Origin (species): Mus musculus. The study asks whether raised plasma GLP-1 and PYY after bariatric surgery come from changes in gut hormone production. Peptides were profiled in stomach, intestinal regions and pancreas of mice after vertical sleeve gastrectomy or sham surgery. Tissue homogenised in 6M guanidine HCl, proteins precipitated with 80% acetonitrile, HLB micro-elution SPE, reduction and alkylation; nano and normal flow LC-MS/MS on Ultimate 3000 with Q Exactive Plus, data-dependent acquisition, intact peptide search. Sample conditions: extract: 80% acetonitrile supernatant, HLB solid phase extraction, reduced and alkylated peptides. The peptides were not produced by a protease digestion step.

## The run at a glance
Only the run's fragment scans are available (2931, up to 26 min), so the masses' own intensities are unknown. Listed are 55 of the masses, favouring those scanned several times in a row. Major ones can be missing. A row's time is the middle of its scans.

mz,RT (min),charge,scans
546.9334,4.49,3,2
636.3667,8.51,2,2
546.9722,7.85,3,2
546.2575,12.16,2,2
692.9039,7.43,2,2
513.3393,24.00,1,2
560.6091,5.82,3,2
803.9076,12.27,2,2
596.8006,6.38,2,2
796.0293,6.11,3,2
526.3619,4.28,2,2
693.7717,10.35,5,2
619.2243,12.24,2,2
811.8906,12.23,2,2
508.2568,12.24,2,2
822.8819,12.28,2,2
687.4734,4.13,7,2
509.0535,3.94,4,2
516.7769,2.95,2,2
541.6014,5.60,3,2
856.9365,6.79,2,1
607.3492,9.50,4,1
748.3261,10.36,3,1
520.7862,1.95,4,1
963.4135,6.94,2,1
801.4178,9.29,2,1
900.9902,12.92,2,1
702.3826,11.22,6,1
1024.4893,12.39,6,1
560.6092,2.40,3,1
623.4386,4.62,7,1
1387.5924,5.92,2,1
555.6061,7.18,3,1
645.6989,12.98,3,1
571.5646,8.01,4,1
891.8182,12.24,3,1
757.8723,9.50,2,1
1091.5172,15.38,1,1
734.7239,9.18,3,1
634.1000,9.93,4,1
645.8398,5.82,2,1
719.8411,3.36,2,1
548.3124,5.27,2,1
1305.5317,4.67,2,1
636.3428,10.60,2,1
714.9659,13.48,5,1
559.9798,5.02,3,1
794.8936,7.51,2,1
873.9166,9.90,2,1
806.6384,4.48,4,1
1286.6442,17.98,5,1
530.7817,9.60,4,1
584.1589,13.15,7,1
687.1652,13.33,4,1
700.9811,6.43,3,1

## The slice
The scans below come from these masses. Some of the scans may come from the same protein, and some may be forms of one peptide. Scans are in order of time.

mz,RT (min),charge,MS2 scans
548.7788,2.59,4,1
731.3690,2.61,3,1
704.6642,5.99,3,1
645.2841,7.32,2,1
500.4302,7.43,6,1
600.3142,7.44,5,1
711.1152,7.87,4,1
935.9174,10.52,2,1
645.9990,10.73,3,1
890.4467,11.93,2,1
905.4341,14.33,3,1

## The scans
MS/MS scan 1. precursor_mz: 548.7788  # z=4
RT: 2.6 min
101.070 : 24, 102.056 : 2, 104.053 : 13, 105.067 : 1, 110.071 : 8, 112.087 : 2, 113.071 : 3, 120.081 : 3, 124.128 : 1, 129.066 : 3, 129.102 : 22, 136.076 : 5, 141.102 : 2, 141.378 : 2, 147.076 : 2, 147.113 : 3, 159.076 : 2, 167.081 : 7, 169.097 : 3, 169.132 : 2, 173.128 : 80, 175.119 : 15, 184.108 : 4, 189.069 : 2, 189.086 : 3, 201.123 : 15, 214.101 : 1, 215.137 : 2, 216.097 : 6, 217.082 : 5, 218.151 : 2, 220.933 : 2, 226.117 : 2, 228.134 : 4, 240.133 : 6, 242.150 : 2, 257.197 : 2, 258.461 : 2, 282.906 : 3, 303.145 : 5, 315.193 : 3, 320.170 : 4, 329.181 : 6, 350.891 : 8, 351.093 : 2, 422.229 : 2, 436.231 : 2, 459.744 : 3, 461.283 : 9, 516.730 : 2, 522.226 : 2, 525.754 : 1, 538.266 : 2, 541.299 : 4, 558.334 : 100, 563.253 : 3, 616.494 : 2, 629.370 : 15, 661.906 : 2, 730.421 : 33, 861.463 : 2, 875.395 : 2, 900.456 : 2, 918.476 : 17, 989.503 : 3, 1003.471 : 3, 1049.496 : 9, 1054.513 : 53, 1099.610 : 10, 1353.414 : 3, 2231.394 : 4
Best candidate: SLQMGTNKGASQAGMTAPGTKR, 0.99
From: Calponin-1 (Cnn1, Q08091)
Fragment annotation: {"175.119": "y1", "461.283": "y4", "558.334": "y5", "629.370": "y6", "315.193": "y6++", "730.421": "y7", "861.463": "y8", "918.476": "y9", "459.744": "y9++", "201.123": "b2", "329.181": "b3", "538.266": "b11++", "422.229": "y8-H2O++", "173.128": "a2", "129.066": "internal GA", "141.102": "internal AP-CO", "159.076": "internal GT", "169.097": "internal AP", "189.069": "internal MG", "216.097": "internal TN", "226.117": "internal APG", "242.150": "internal LQ", "101.070": "Q immonium", "104.053": "M immonium", "112.087": "R-NH3 immonium"}

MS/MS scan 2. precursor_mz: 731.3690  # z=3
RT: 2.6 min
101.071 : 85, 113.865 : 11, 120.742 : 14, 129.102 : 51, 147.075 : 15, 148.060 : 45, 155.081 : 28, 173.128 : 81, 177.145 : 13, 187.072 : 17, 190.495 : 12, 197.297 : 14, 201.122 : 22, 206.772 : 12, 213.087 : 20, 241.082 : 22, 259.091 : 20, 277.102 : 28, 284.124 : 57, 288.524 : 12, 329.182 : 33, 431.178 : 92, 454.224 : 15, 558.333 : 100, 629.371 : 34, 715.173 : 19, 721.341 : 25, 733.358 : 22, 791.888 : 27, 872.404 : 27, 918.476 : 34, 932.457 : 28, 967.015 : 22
The same neutral mass as scan 1, at another charge and at about the same time. The peaks in common include scan 1's b2, b3, y5, y6 and y9.
Best candidate: SLQMGTNKGASQAGMTAPGTKR, 0.60
From: Calponin-1 (Cnn1, Q08091), if the peptide is right
Fragment annotation: {"558.333": "y5", "629.371": "y6", "918.476": "y9", "932.457": "y19++", "201.122": "b2", "329.182": "b3", "173.128": "a2", "101.071": "Q immonium"}

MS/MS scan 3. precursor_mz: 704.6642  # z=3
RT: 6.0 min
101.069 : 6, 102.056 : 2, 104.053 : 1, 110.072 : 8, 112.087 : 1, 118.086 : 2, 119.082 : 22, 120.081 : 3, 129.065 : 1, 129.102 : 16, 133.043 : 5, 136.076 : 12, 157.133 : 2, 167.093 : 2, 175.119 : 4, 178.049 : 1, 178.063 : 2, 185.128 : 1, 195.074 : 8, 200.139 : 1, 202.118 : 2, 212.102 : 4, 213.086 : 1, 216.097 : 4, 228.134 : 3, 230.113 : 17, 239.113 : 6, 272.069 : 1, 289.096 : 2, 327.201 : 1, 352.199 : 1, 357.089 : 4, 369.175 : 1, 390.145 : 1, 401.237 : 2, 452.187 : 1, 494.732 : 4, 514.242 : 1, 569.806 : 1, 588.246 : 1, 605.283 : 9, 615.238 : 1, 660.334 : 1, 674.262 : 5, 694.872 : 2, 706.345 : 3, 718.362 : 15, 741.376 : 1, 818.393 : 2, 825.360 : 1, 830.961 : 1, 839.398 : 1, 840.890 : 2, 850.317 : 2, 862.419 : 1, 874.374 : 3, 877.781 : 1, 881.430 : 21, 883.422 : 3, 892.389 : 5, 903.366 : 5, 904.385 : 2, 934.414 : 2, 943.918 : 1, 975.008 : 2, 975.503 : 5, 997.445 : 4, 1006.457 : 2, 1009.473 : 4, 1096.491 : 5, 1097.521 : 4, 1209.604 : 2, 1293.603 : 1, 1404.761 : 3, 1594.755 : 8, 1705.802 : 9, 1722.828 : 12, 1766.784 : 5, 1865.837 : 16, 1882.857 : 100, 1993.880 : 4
Best candidate: TQC(cam)QNRDLSQYIRNC(cam)GV, 0.99
From: Lysozyme C-1 (Lyz1, P17897)
Fragment annotation: {"118.086": "y1", "605.283": "y5", "718.362": "y6", "881.430": "y7", "1009.473": "y8", "1209.604": "y10", "1594.755": "y13", "1722.828": "y14", "1882.857": "y15", "230.113": "b2", "390.145": "b3", "903.366": "b7", "452.187": "b7++", "588.246": "y5-NH3", "1705.802": "y14-NH3", "1865.837": "y15-NH3", "1993.880": "y16-NH3", "997.445": "y16-NH3++", "212.102": "b2-H2O", "213.086": "b2-NH3", "202.118": "a2", "216.097": "internal SQ", "289.096": "internal QC(cam)", "101.069": "Q immonium", "112.087": "R-NH3 immonium", "133.043": "C(cam) immonium", "136.076": "Y immonium"}

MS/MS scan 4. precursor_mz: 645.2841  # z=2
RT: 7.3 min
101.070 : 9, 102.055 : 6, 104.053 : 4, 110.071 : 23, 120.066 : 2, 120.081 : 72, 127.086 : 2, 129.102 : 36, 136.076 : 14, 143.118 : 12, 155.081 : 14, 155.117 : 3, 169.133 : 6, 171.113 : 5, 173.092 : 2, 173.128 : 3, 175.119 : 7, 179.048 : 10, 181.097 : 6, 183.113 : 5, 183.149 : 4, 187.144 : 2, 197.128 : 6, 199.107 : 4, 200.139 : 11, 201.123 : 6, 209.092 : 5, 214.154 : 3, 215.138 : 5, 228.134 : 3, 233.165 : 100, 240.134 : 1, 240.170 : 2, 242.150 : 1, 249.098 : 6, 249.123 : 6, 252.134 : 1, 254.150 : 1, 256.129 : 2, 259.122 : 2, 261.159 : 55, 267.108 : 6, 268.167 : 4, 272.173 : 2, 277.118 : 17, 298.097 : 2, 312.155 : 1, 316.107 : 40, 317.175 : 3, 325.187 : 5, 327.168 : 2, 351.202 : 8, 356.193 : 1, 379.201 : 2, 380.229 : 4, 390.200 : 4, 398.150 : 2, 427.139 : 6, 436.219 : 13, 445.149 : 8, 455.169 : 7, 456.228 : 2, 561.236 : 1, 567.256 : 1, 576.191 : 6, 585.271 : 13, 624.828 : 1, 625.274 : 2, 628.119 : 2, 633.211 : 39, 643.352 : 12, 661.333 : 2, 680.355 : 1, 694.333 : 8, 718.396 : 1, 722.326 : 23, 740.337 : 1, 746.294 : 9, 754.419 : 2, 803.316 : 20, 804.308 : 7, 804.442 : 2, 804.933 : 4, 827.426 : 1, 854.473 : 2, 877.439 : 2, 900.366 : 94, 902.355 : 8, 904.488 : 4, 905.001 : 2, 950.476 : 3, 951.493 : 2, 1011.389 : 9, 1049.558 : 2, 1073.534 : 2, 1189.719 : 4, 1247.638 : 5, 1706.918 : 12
Best candidate: IFEPGLGMEHC(cam), 0.99
From: Calponin-1 (Cnn1, Q08091)
Fragment annotation: {"179.048": "y1", "316.107": "y2", "445.149": "y3", "576.191": "y4", "633.211": "y5", "746.294": "y6", "803.316": "y7", "900.366": "y8", "261.159": "b2", "390.200": "b3", "298.097": "y2-H2O", "427.139": "y3-H2O", "233.165": "a2", "127.086": "internal PG-CO", "143.118": "internal GL-CO", "155.081": "internal PG", "171.113": "internal GL", "228.134": "internal GLG", "249.098": "internal EH-H2O", "249.123": "internal FE-CO", "267.108": "internal EH", "268.167": "internal PGL", "277.118": "internal FE", "325.187": "internal PGLG", "398.150": "internal MEH", "455.169": "internal GMEH", "456.228": "internal PGLGM", "585.271": "internal PGLGME", "102.055": "E immonium", "104.053": "M immonium", "110.071": "H immonium", "120.081": "F immonium"}

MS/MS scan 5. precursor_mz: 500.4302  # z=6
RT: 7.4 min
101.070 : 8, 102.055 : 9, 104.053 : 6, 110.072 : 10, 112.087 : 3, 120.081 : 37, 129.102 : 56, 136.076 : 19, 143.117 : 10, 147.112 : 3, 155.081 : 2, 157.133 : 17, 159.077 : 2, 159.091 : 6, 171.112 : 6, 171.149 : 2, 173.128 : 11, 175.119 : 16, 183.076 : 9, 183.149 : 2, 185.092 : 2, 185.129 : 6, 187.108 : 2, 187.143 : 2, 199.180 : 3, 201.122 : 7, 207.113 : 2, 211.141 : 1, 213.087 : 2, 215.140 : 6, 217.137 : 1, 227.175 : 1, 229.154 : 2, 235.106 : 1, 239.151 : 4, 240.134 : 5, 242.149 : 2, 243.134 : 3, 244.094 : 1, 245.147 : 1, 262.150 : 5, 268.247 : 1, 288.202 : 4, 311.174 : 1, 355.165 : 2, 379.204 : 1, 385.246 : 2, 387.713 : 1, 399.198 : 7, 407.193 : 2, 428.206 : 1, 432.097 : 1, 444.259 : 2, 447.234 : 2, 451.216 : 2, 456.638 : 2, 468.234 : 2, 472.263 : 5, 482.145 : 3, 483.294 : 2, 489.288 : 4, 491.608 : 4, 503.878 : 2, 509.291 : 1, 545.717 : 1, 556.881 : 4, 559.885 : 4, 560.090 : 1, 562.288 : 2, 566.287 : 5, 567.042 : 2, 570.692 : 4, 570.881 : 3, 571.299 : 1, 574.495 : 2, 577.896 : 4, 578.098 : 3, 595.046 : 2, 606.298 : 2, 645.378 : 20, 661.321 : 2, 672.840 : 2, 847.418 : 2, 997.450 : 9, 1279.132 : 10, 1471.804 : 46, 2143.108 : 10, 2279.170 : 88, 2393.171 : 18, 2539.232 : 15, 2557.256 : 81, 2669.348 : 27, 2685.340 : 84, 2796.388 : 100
Best candidate: LAQKYDHQREQELREWIEGVTGRR, 0.90
From: Calponin-1 (Cnn1, Q08091)
Fragment annotation: {"175.119": "y1", "489.288": "y4", "245.147": "y4++", "645.378": "y6", "387.713": "y7++", "444.259": "y8++", "1471.804": "y12", "2279.170": "y18", "2557.256": "y20", "1279.132": "y20++", "2685.340": "y21", "185.129": "b2", "472.263": "y4-NH3", "379.204": "y7-NH3++", "2539.232": "y20-H2O", "2796.388": "y22-NH3", "562.288": "b9-NH3++", "2393.171": "b19-NH3", "157.133": "a2", "159.077": "internal TG", "173.128": "internal VT-CO", "201.122": "internal VT", "215.140": "internal EL-CO", "243.134": "internal EL", "407.193": "internal KYD", "101.070": "Q immonium", "102.055": "E immonium", "110.072": "H immonium", "112.087": "R-NH3 immonium", "136.076": "Y immonium", "159.091": "W immonium"}

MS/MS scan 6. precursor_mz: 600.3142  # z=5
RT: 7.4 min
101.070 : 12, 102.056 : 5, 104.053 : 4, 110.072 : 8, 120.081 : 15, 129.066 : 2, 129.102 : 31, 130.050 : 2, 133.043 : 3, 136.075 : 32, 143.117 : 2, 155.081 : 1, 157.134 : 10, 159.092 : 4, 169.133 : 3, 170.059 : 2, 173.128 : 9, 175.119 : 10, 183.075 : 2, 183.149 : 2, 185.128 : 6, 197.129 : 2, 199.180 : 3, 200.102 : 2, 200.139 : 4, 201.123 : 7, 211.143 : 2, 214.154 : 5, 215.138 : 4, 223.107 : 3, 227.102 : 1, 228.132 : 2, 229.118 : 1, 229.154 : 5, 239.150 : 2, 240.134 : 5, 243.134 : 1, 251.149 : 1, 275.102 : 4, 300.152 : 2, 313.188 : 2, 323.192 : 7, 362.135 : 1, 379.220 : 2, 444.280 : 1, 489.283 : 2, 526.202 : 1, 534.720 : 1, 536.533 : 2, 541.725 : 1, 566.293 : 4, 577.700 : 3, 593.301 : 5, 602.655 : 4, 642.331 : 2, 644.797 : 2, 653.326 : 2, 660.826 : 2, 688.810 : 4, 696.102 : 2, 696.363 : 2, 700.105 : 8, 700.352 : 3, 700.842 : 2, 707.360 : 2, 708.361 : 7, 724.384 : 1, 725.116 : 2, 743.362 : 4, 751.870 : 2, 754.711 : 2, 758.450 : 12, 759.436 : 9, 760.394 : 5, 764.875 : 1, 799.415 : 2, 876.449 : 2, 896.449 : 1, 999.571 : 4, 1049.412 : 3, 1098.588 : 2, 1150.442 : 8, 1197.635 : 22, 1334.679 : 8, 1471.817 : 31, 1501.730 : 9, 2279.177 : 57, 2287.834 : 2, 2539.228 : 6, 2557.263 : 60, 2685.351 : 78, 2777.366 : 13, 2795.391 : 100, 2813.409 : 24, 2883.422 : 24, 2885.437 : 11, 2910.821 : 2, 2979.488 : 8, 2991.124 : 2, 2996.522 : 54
Same neutral mass as scan 5, in a different charge state and at about the same time. The peaks in common include that scan's b2, y1, y4, y12, y18, y20 and y21.
Best candidate: LAQKYDHQREQELREWIEGVTGRR, 0.90
From: Calponin-1 (Cnn1, Q08091)
Fragment annotation: {"175.119": "y1", "489.283": "y4", "323.192": "y6++", "1471.817": "y12", "2279.177": "y18", "760.394": "y18+++", "2557.263": "y20", "2685.351": "y21", "2813.409": "y22", "577.700": "y23^5", "185.128": "b2", "313.188": "b3", "642.331": "b15+++", "593.301": "y10-NH3++", "2539.228": "y20-H2O", "1334.679": "y21-NH3++", "2795.391": "y22-H2O", "157.134": "a2", "173.128": "internal VT-CO", "200.102": "internal AQ", "201.123": "internal VT", "215.138": "internal EL-CO", "243.134": "internal EL", "101.070": "Q immonium", "102.056": "E immonium", "110.072": "H immonium", "136.075": "Y immonium", "159.092": "W immonium"}

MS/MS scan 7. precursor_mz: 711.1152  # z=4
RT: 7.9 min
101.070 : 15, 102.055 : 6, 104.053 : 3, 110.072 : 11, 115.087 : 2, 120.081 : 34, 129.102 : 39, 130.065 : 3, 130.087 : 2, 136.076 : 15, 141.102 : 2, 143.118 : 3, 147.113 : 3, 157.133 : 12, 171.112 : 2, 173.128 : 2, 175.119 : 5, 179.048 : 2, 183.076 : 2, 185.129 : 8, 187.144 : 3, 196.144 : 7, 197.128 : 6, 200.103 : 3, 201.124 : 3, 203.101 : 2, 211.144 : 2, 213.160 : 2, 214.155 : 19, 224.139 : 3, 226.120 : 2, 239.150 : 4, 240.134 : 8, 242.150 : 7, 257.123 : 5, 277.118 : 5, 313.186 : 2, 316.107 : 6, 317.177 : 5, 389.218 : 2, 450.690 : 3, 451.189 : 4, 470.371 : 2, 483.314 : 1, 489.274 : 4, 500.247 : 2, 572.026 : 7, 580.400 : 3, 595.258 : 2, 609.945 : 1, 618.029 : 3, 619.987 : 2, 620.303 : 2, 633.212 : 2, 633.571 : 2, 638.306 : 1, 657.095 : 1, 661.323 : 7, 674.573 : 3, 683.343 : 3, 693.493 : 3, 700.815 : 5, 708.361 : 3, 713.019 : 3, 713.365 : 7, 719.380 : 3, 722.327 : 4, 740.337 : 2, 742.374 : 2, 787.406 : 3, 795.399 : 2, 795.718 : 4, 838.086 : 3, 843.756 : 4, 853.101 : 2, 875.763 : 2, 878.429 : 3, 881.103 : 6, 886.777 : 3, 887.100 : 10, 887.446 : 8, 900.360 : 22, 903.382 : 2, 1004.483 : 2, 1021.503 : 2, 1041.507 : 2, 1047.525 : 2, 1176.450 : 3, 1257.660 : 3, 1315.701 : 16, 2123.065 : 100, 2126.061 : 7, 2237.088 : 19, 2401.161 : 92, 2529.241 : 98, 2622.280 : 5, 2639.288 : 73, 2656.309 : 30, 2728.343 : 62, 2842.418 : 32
Against scan 6, this peptide measures about 156.10 Da lighter. Shared peaks include scan 6's b2, b3 and y1. Moved by the same mass, divided by the ion's charge: that scan's y12 to 1315.701 (y11 here), y18 to 2123.065 (y17 here), y18+++ to 708.361 (y17+++ here), y20 to 2401.161 (y19 here), y21 to 2529.241 (y20 here).
Best candidate: LAQKYDHQREQELREWIEGVTGR, 0.90
From: Calponin-1 (Cnn1, Q08091)
Fragment annotation: {"175.119": "y1", "489.274": "y5", "1315.701": "y11", "619.987": "y15+++", "2123.065": "y17", "708.361": "y17+++", "2401.161": "y19", "2529.241": "y20", "843.756": "y20+++", "2728.343": "y22", "185.129": "b2", "313.186": "b3", "2639.288": "y21-H2O", "157.133": "a2", "173.128": "internal VT-CO", "200.103": "internal AQ", "201.124": "internal VT", "101.070": "Q immonium", "102.055": "E immonium", "110.072": "H immonium", "136.076": "Y immonium"}

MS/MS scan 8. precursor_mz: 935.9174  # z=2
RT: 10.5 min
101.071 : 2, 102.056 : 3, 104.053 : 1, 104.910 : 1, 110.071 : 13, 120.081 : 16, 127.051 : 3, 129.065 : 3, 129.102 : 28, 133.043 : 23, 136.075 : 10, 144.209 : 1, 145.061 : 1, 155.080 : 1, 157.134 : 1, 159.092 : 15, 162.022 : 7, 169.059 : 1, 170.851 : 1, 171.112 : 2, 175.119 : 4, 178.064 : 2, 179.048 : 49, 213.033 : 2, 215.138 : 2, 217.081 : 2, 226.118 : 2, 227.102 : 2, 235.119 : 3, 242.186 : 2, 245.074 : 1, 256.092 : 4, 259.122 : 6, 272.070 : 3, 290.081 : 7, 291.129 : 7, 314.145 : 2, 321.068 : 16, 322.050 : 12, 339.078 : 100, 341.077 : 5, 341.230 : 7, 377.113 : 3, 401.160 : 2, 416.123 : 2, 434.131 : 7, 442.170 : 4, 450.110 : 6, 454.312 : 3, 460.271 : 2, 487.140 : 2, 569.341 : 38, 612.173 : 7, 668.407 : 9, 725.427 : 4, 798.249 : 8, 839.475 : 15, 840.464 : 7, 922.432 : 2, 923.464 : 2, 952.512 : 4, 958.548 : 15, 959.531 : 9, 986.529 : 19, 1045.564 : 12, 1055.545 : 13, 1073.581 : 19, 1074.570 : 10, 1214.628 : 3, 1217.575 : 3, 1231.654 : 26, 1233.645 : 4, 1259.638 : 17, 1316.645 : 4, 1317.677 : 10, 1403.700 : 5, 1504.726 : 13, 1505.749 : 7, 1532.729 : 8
Best candidate: ALRLDVGNFSWGSEC(cam)C(cam), 0.99
From: Small ribosomal subunit protein eS8 (Rps8, P62242)
Fragment annotation: {"179.048": "y1", "339.078": "y2", "612.173": "y5", "798.249": "y6", "341.230": "b3", "454.312": "b4", "569.341": "b5", "668.407": "b6", "725.427": "b7", "839.475": "b8", "986.529": "b9", "1073.581": "b10", "1259.638": "b11", "1403.700": "b13", "1532.729": "b14", "321.068": "y2-H2O", "450.110": "y3-H2O", "1055.545": "b10-H2O", "157.134": "a2", "958.548": "a9", "1231.654": "a11", "127.051": "internal GS-H2O", "145.061": "internal GS", "217.081": "internal SE", "272.070": "internal EC(cam)-H2O", "290.081": "internal EC(cam)", "377.113": "internal SEC(cam)", "434.131": "internal GSEC(cam)", "102.056": "E immonium", "120.081": "F immonium", "133.043": "C(cam) immonium", "159.092": "W immonium"}

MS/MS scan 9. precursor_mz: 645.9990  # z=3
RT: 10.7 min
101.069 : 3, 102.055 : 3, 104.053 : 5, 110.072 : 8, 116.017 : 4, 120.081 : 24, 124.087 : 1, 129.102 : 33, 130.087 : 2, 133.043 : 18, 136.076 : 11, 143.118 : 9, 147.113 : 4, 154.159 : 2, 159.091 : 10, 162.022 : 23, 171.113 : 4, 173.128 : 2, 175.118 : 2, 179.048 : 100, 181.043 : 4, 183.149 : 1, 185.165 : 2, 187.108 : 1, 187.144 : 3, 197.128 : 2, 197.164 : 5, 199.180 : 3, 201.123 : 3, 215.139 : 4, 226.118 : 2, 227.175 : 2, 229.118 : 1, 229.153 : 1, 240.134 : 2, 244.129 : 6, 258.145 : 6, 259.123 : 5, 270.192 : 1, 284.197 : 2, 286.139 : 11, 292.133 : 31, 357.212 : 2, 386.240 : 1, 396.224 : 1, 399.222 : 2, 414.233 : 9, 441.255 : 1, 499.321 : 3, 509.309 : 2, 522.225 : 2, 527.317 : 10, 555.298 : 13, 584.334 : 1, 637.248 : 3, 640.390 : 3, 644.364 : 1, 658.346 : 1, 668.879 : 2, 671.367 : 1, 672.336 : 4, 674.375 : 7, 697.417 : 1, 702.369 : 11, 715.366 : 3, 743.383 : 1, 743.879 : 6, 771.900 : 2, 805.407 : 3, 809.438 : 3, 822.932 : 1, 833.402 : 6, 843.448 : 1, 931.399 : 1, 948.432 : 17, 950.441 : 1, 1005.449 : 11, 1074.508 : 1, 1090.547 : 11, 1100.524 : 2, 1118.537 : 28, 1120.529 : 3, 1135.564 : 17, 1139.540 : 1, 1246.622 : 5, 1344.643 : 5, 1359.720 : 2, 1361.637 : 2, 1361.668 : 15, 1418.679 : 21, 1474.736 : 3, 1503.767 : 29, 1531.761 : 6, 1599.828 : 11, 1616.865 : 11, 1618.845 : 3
Best candidate: RIGNNFMDGLKDGIILC(cam), 0.99
From: Calponin-1 (Cnn1, Q08091)
Fragment annotation: {"179.048": "y1", "292.133": "y2", "270.192": "b2", "441.255": "b4", "555.298": "b5", "702.369": "b6", "833.402": "b7", "948.432": "b8", "1005.449": "b9", "1118.537": "b10", "1246.622": "b11", "1361.668": "b12", "1418.679": "b13", "1531.761": "b14", "822.932": "b15++", "672.336": "y6-H2O", "931.399": "b8-NH3", "1100.524": "b10-H2O", "1344.643": "b12-NH3", "674.375": "a6", "805.407": "a7", "1090.547": "a10", "1503.767": "a14", "143.118": "internal IG-CO", "171.113": "internal IG", "199.180": "internal II-CO", "227.175": "internal II", "244.129": "internal KD", "284.197": "internal GII", "286.139": "internal DGL", "357.212": "internal LKD", "399.222": "internal DGII", "414.233": "internal DGLK", "104.053": "M immonium", "120.081": "F immonium", "133.043": "C(cam) immonium"}

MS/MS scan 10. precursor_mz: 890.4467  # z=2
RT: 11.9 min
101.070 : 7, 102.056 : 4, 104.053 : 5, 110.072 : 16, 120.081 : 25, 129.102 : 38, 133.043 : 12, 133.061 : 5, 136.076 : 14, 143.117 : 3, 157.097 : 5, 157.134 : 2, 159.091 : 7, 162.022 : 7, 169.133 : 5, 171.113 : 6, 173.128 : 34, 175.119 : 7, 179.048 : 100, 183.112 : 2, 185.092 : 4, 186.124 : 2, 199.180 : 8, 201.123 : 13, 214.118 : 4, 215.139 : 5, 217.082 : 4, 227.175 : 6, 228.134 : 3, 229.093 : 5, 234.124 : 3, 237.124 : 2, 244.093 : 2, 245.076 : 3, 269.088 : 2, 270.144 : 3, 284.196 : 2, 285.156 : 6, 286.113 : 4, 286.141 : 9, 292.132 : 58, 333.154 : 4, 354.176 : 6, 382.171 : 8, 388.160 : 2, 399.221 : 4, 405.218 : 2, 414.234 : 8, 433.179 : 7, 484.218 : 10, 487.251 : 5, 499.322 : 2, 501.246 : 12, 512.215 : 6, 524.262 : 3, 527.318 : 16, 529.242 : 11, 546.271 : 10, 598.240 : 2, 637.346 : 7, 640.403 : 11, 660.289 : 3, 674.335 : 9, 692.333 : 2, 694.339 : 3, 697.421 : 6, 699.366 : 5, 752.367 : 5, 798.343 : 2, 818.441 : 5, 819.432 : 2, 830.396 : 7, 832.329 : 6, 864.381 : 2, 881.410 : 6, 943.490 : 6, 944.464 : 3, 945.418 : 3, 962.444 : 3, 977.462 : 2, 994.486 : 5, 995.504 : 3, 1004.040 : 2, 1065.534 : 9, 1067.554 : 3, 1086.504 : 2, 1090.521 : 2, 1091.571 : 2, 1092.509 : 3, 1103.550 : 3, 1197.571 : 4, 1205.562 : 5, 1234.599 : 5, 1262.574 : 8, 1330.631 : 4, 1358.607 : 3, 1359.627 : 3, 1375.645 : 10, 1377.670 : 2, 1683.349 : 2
Compared with scan 9, this peptide measures about 156.10 Da lighter. Shared peaks include scan 9's y1 and y2. Shifted by that mass: scan 9's b4 to 285.156 (b3 here), b6 to 546.271 (b5 here), b10 to 962.444 (b9 here), b11 to 1090.521 (b10 here), b12 to 1205.562 (b11 here).
Best candidate: IGNNFMDGLKDGIILC(cam), 0.99
From: Calponin-1 (Cnn1, Q08091)
Fragment annotation: {"179.048": "y1", "292.132": "y2", "405.218": "y3", "818.441": "y7", "1234.599": "y11", "171.113": "b2", "285.156": "b3", "546.271": "b5", "962.444": "b9", "1090.521": "b10", "1205.562": "b11", "1262.574": "b12", "1375.645": "b13", "382.171": "b4-NH3", "529.242": "b5-NH3", "660.289": "b6-NH3", "832.329": "b8-NH3", "945.418": "b9-NH3", "143.117": "a2", "284.196": "internal GII", "286.113": "internal GNN", "286.141": "internal DGL", "399.221": "internal DGII", "414.234": "internal DGLK", "104.053": "M immonium", "120.081": "F immonium", "133.043": "C(cam) immonium"}

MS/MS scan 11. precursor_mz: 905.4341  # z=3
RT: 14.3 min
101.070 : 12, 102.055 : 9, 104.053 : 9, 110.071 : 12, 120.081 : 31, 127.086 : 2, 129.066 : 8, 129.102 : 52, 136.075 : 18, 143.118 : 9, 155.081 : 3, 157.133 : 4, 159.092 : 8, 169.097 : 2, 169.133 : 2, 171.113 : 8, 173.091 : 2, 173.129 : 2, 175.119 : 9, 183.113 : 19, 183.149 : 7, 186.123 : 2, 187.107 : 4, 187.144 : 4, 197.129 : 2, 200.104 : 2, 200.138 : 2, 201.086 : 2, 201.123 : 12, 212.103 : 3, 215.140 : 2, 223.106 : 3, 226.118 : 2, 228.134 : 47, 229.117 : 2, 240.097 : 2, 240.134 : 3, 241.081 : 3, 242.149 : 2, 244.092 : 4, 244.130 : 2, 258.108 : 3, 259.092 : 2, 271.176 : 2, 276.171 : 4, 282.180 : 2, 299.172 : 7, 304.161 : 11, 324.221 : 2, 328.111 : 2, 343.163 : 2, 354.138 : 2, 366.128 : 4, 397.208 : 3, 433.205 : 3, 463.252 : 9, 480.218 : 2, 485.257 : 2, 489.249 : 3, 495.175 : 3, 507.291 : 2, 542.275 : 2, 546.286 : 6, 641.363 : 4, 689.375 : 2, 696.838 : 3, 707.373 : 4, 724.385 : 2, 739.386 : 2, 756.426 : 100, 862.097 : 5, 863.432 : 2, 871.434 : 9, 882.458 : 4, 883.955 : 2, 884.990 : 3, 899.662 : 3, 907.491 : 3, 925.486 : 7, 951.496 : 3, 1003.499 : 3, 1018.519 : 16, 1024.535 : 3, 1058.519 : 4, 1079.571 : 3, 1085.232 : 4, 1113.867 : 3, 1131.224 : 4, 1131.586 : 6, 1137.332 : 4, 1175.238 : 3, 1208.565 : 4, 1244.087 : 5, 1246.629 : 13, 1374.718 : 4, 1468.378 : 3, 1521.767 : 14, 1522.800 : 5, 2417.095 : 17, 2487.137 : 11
Best candidate: GAVAGDEESYDVFKDLFDPIIEER, 0.99
From: Creatine kinase B-type (Ckb, Q04447)
Fragment annotation: {"175.119": "y1", "304.161": "y2", "433.205": "y3", "546.286": "y4", "756.426": "y6", "1018.519": "y8", "1131.586": "y9", "1246.629": "y10", "1374.718": "y11", "1208.565": "y20++", "2487.137": "y21", "1244.087": "y21++", "129.066": "b2", "228.134": "b3", "299.172": "b4", "641.363": "y5-H2O", "739.386": "y6-NH3", "101.070": "a2", "200.138": "a3", "271.176": "a4", "143.118": "internal AV-CO", "171.113": "internal AV", "201.123": "internal DL-CO", "229.117": "internal DL", "241.081": "internal EE-H2O", "242.149": "internal AVA", "244.092": "internal AGD", "244.130": "internal KD", "259.092": "internal EE", "276.171": "internal FK", "343.163": "internal VAGD", "366.128": "internal SYD", "485.257": "internal IIEE", "495.175": "internal ESYD", "102.055": "E immonium", "120.081": "F immonium", "136.075": "Y immonium"}

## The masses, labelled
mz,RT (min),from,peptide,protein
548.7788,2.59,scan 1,SLQMGTNKGASQAGMTAPGTKR,Cnn1
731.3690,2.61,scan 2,SLQMGTNKGASQAGMTAPGTKR (uncertain),"Cnn1, if the peptide is right"
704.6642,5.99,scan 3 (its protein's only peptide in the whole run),TQC(cam)QNRDLSQYIRNC(cam)GV,Lyz1 (rests on one peptide)
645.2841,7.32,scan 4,IFEPGLGMEHC(cam),Cnn1
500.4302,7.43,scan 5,LAQKYDHQREQELREWIEGVTGRR,Cnn1
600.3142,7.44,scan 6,LAQKYDHQREQELREWIEGVTGRR,Cnn1
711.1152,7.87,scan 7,LAQKYDHQREQELREWIEGVTGR,Cnn1
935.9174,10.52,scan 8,ALRLDVGNFSWGSEC(cam)C(cam),Rps8
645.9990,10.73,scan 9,RIGNNFMDGLKDGIILC(cam),Cnn1
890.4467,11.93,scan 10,IGNNFMDGLKDGIILC(cam),Cnn1
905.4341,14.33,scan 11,GAVAGDEESYDVFKDLFDPIIEER,Ckb

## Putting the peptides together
- Scans 1, 4, 5, 6, 7, 9 and 10: 6 peptides of Calponin-1 (Cnn1, Q08091). These scans cover residues 22-61, 205-226 and 228-238 of its 297 residues. Scan 2 may belong here too.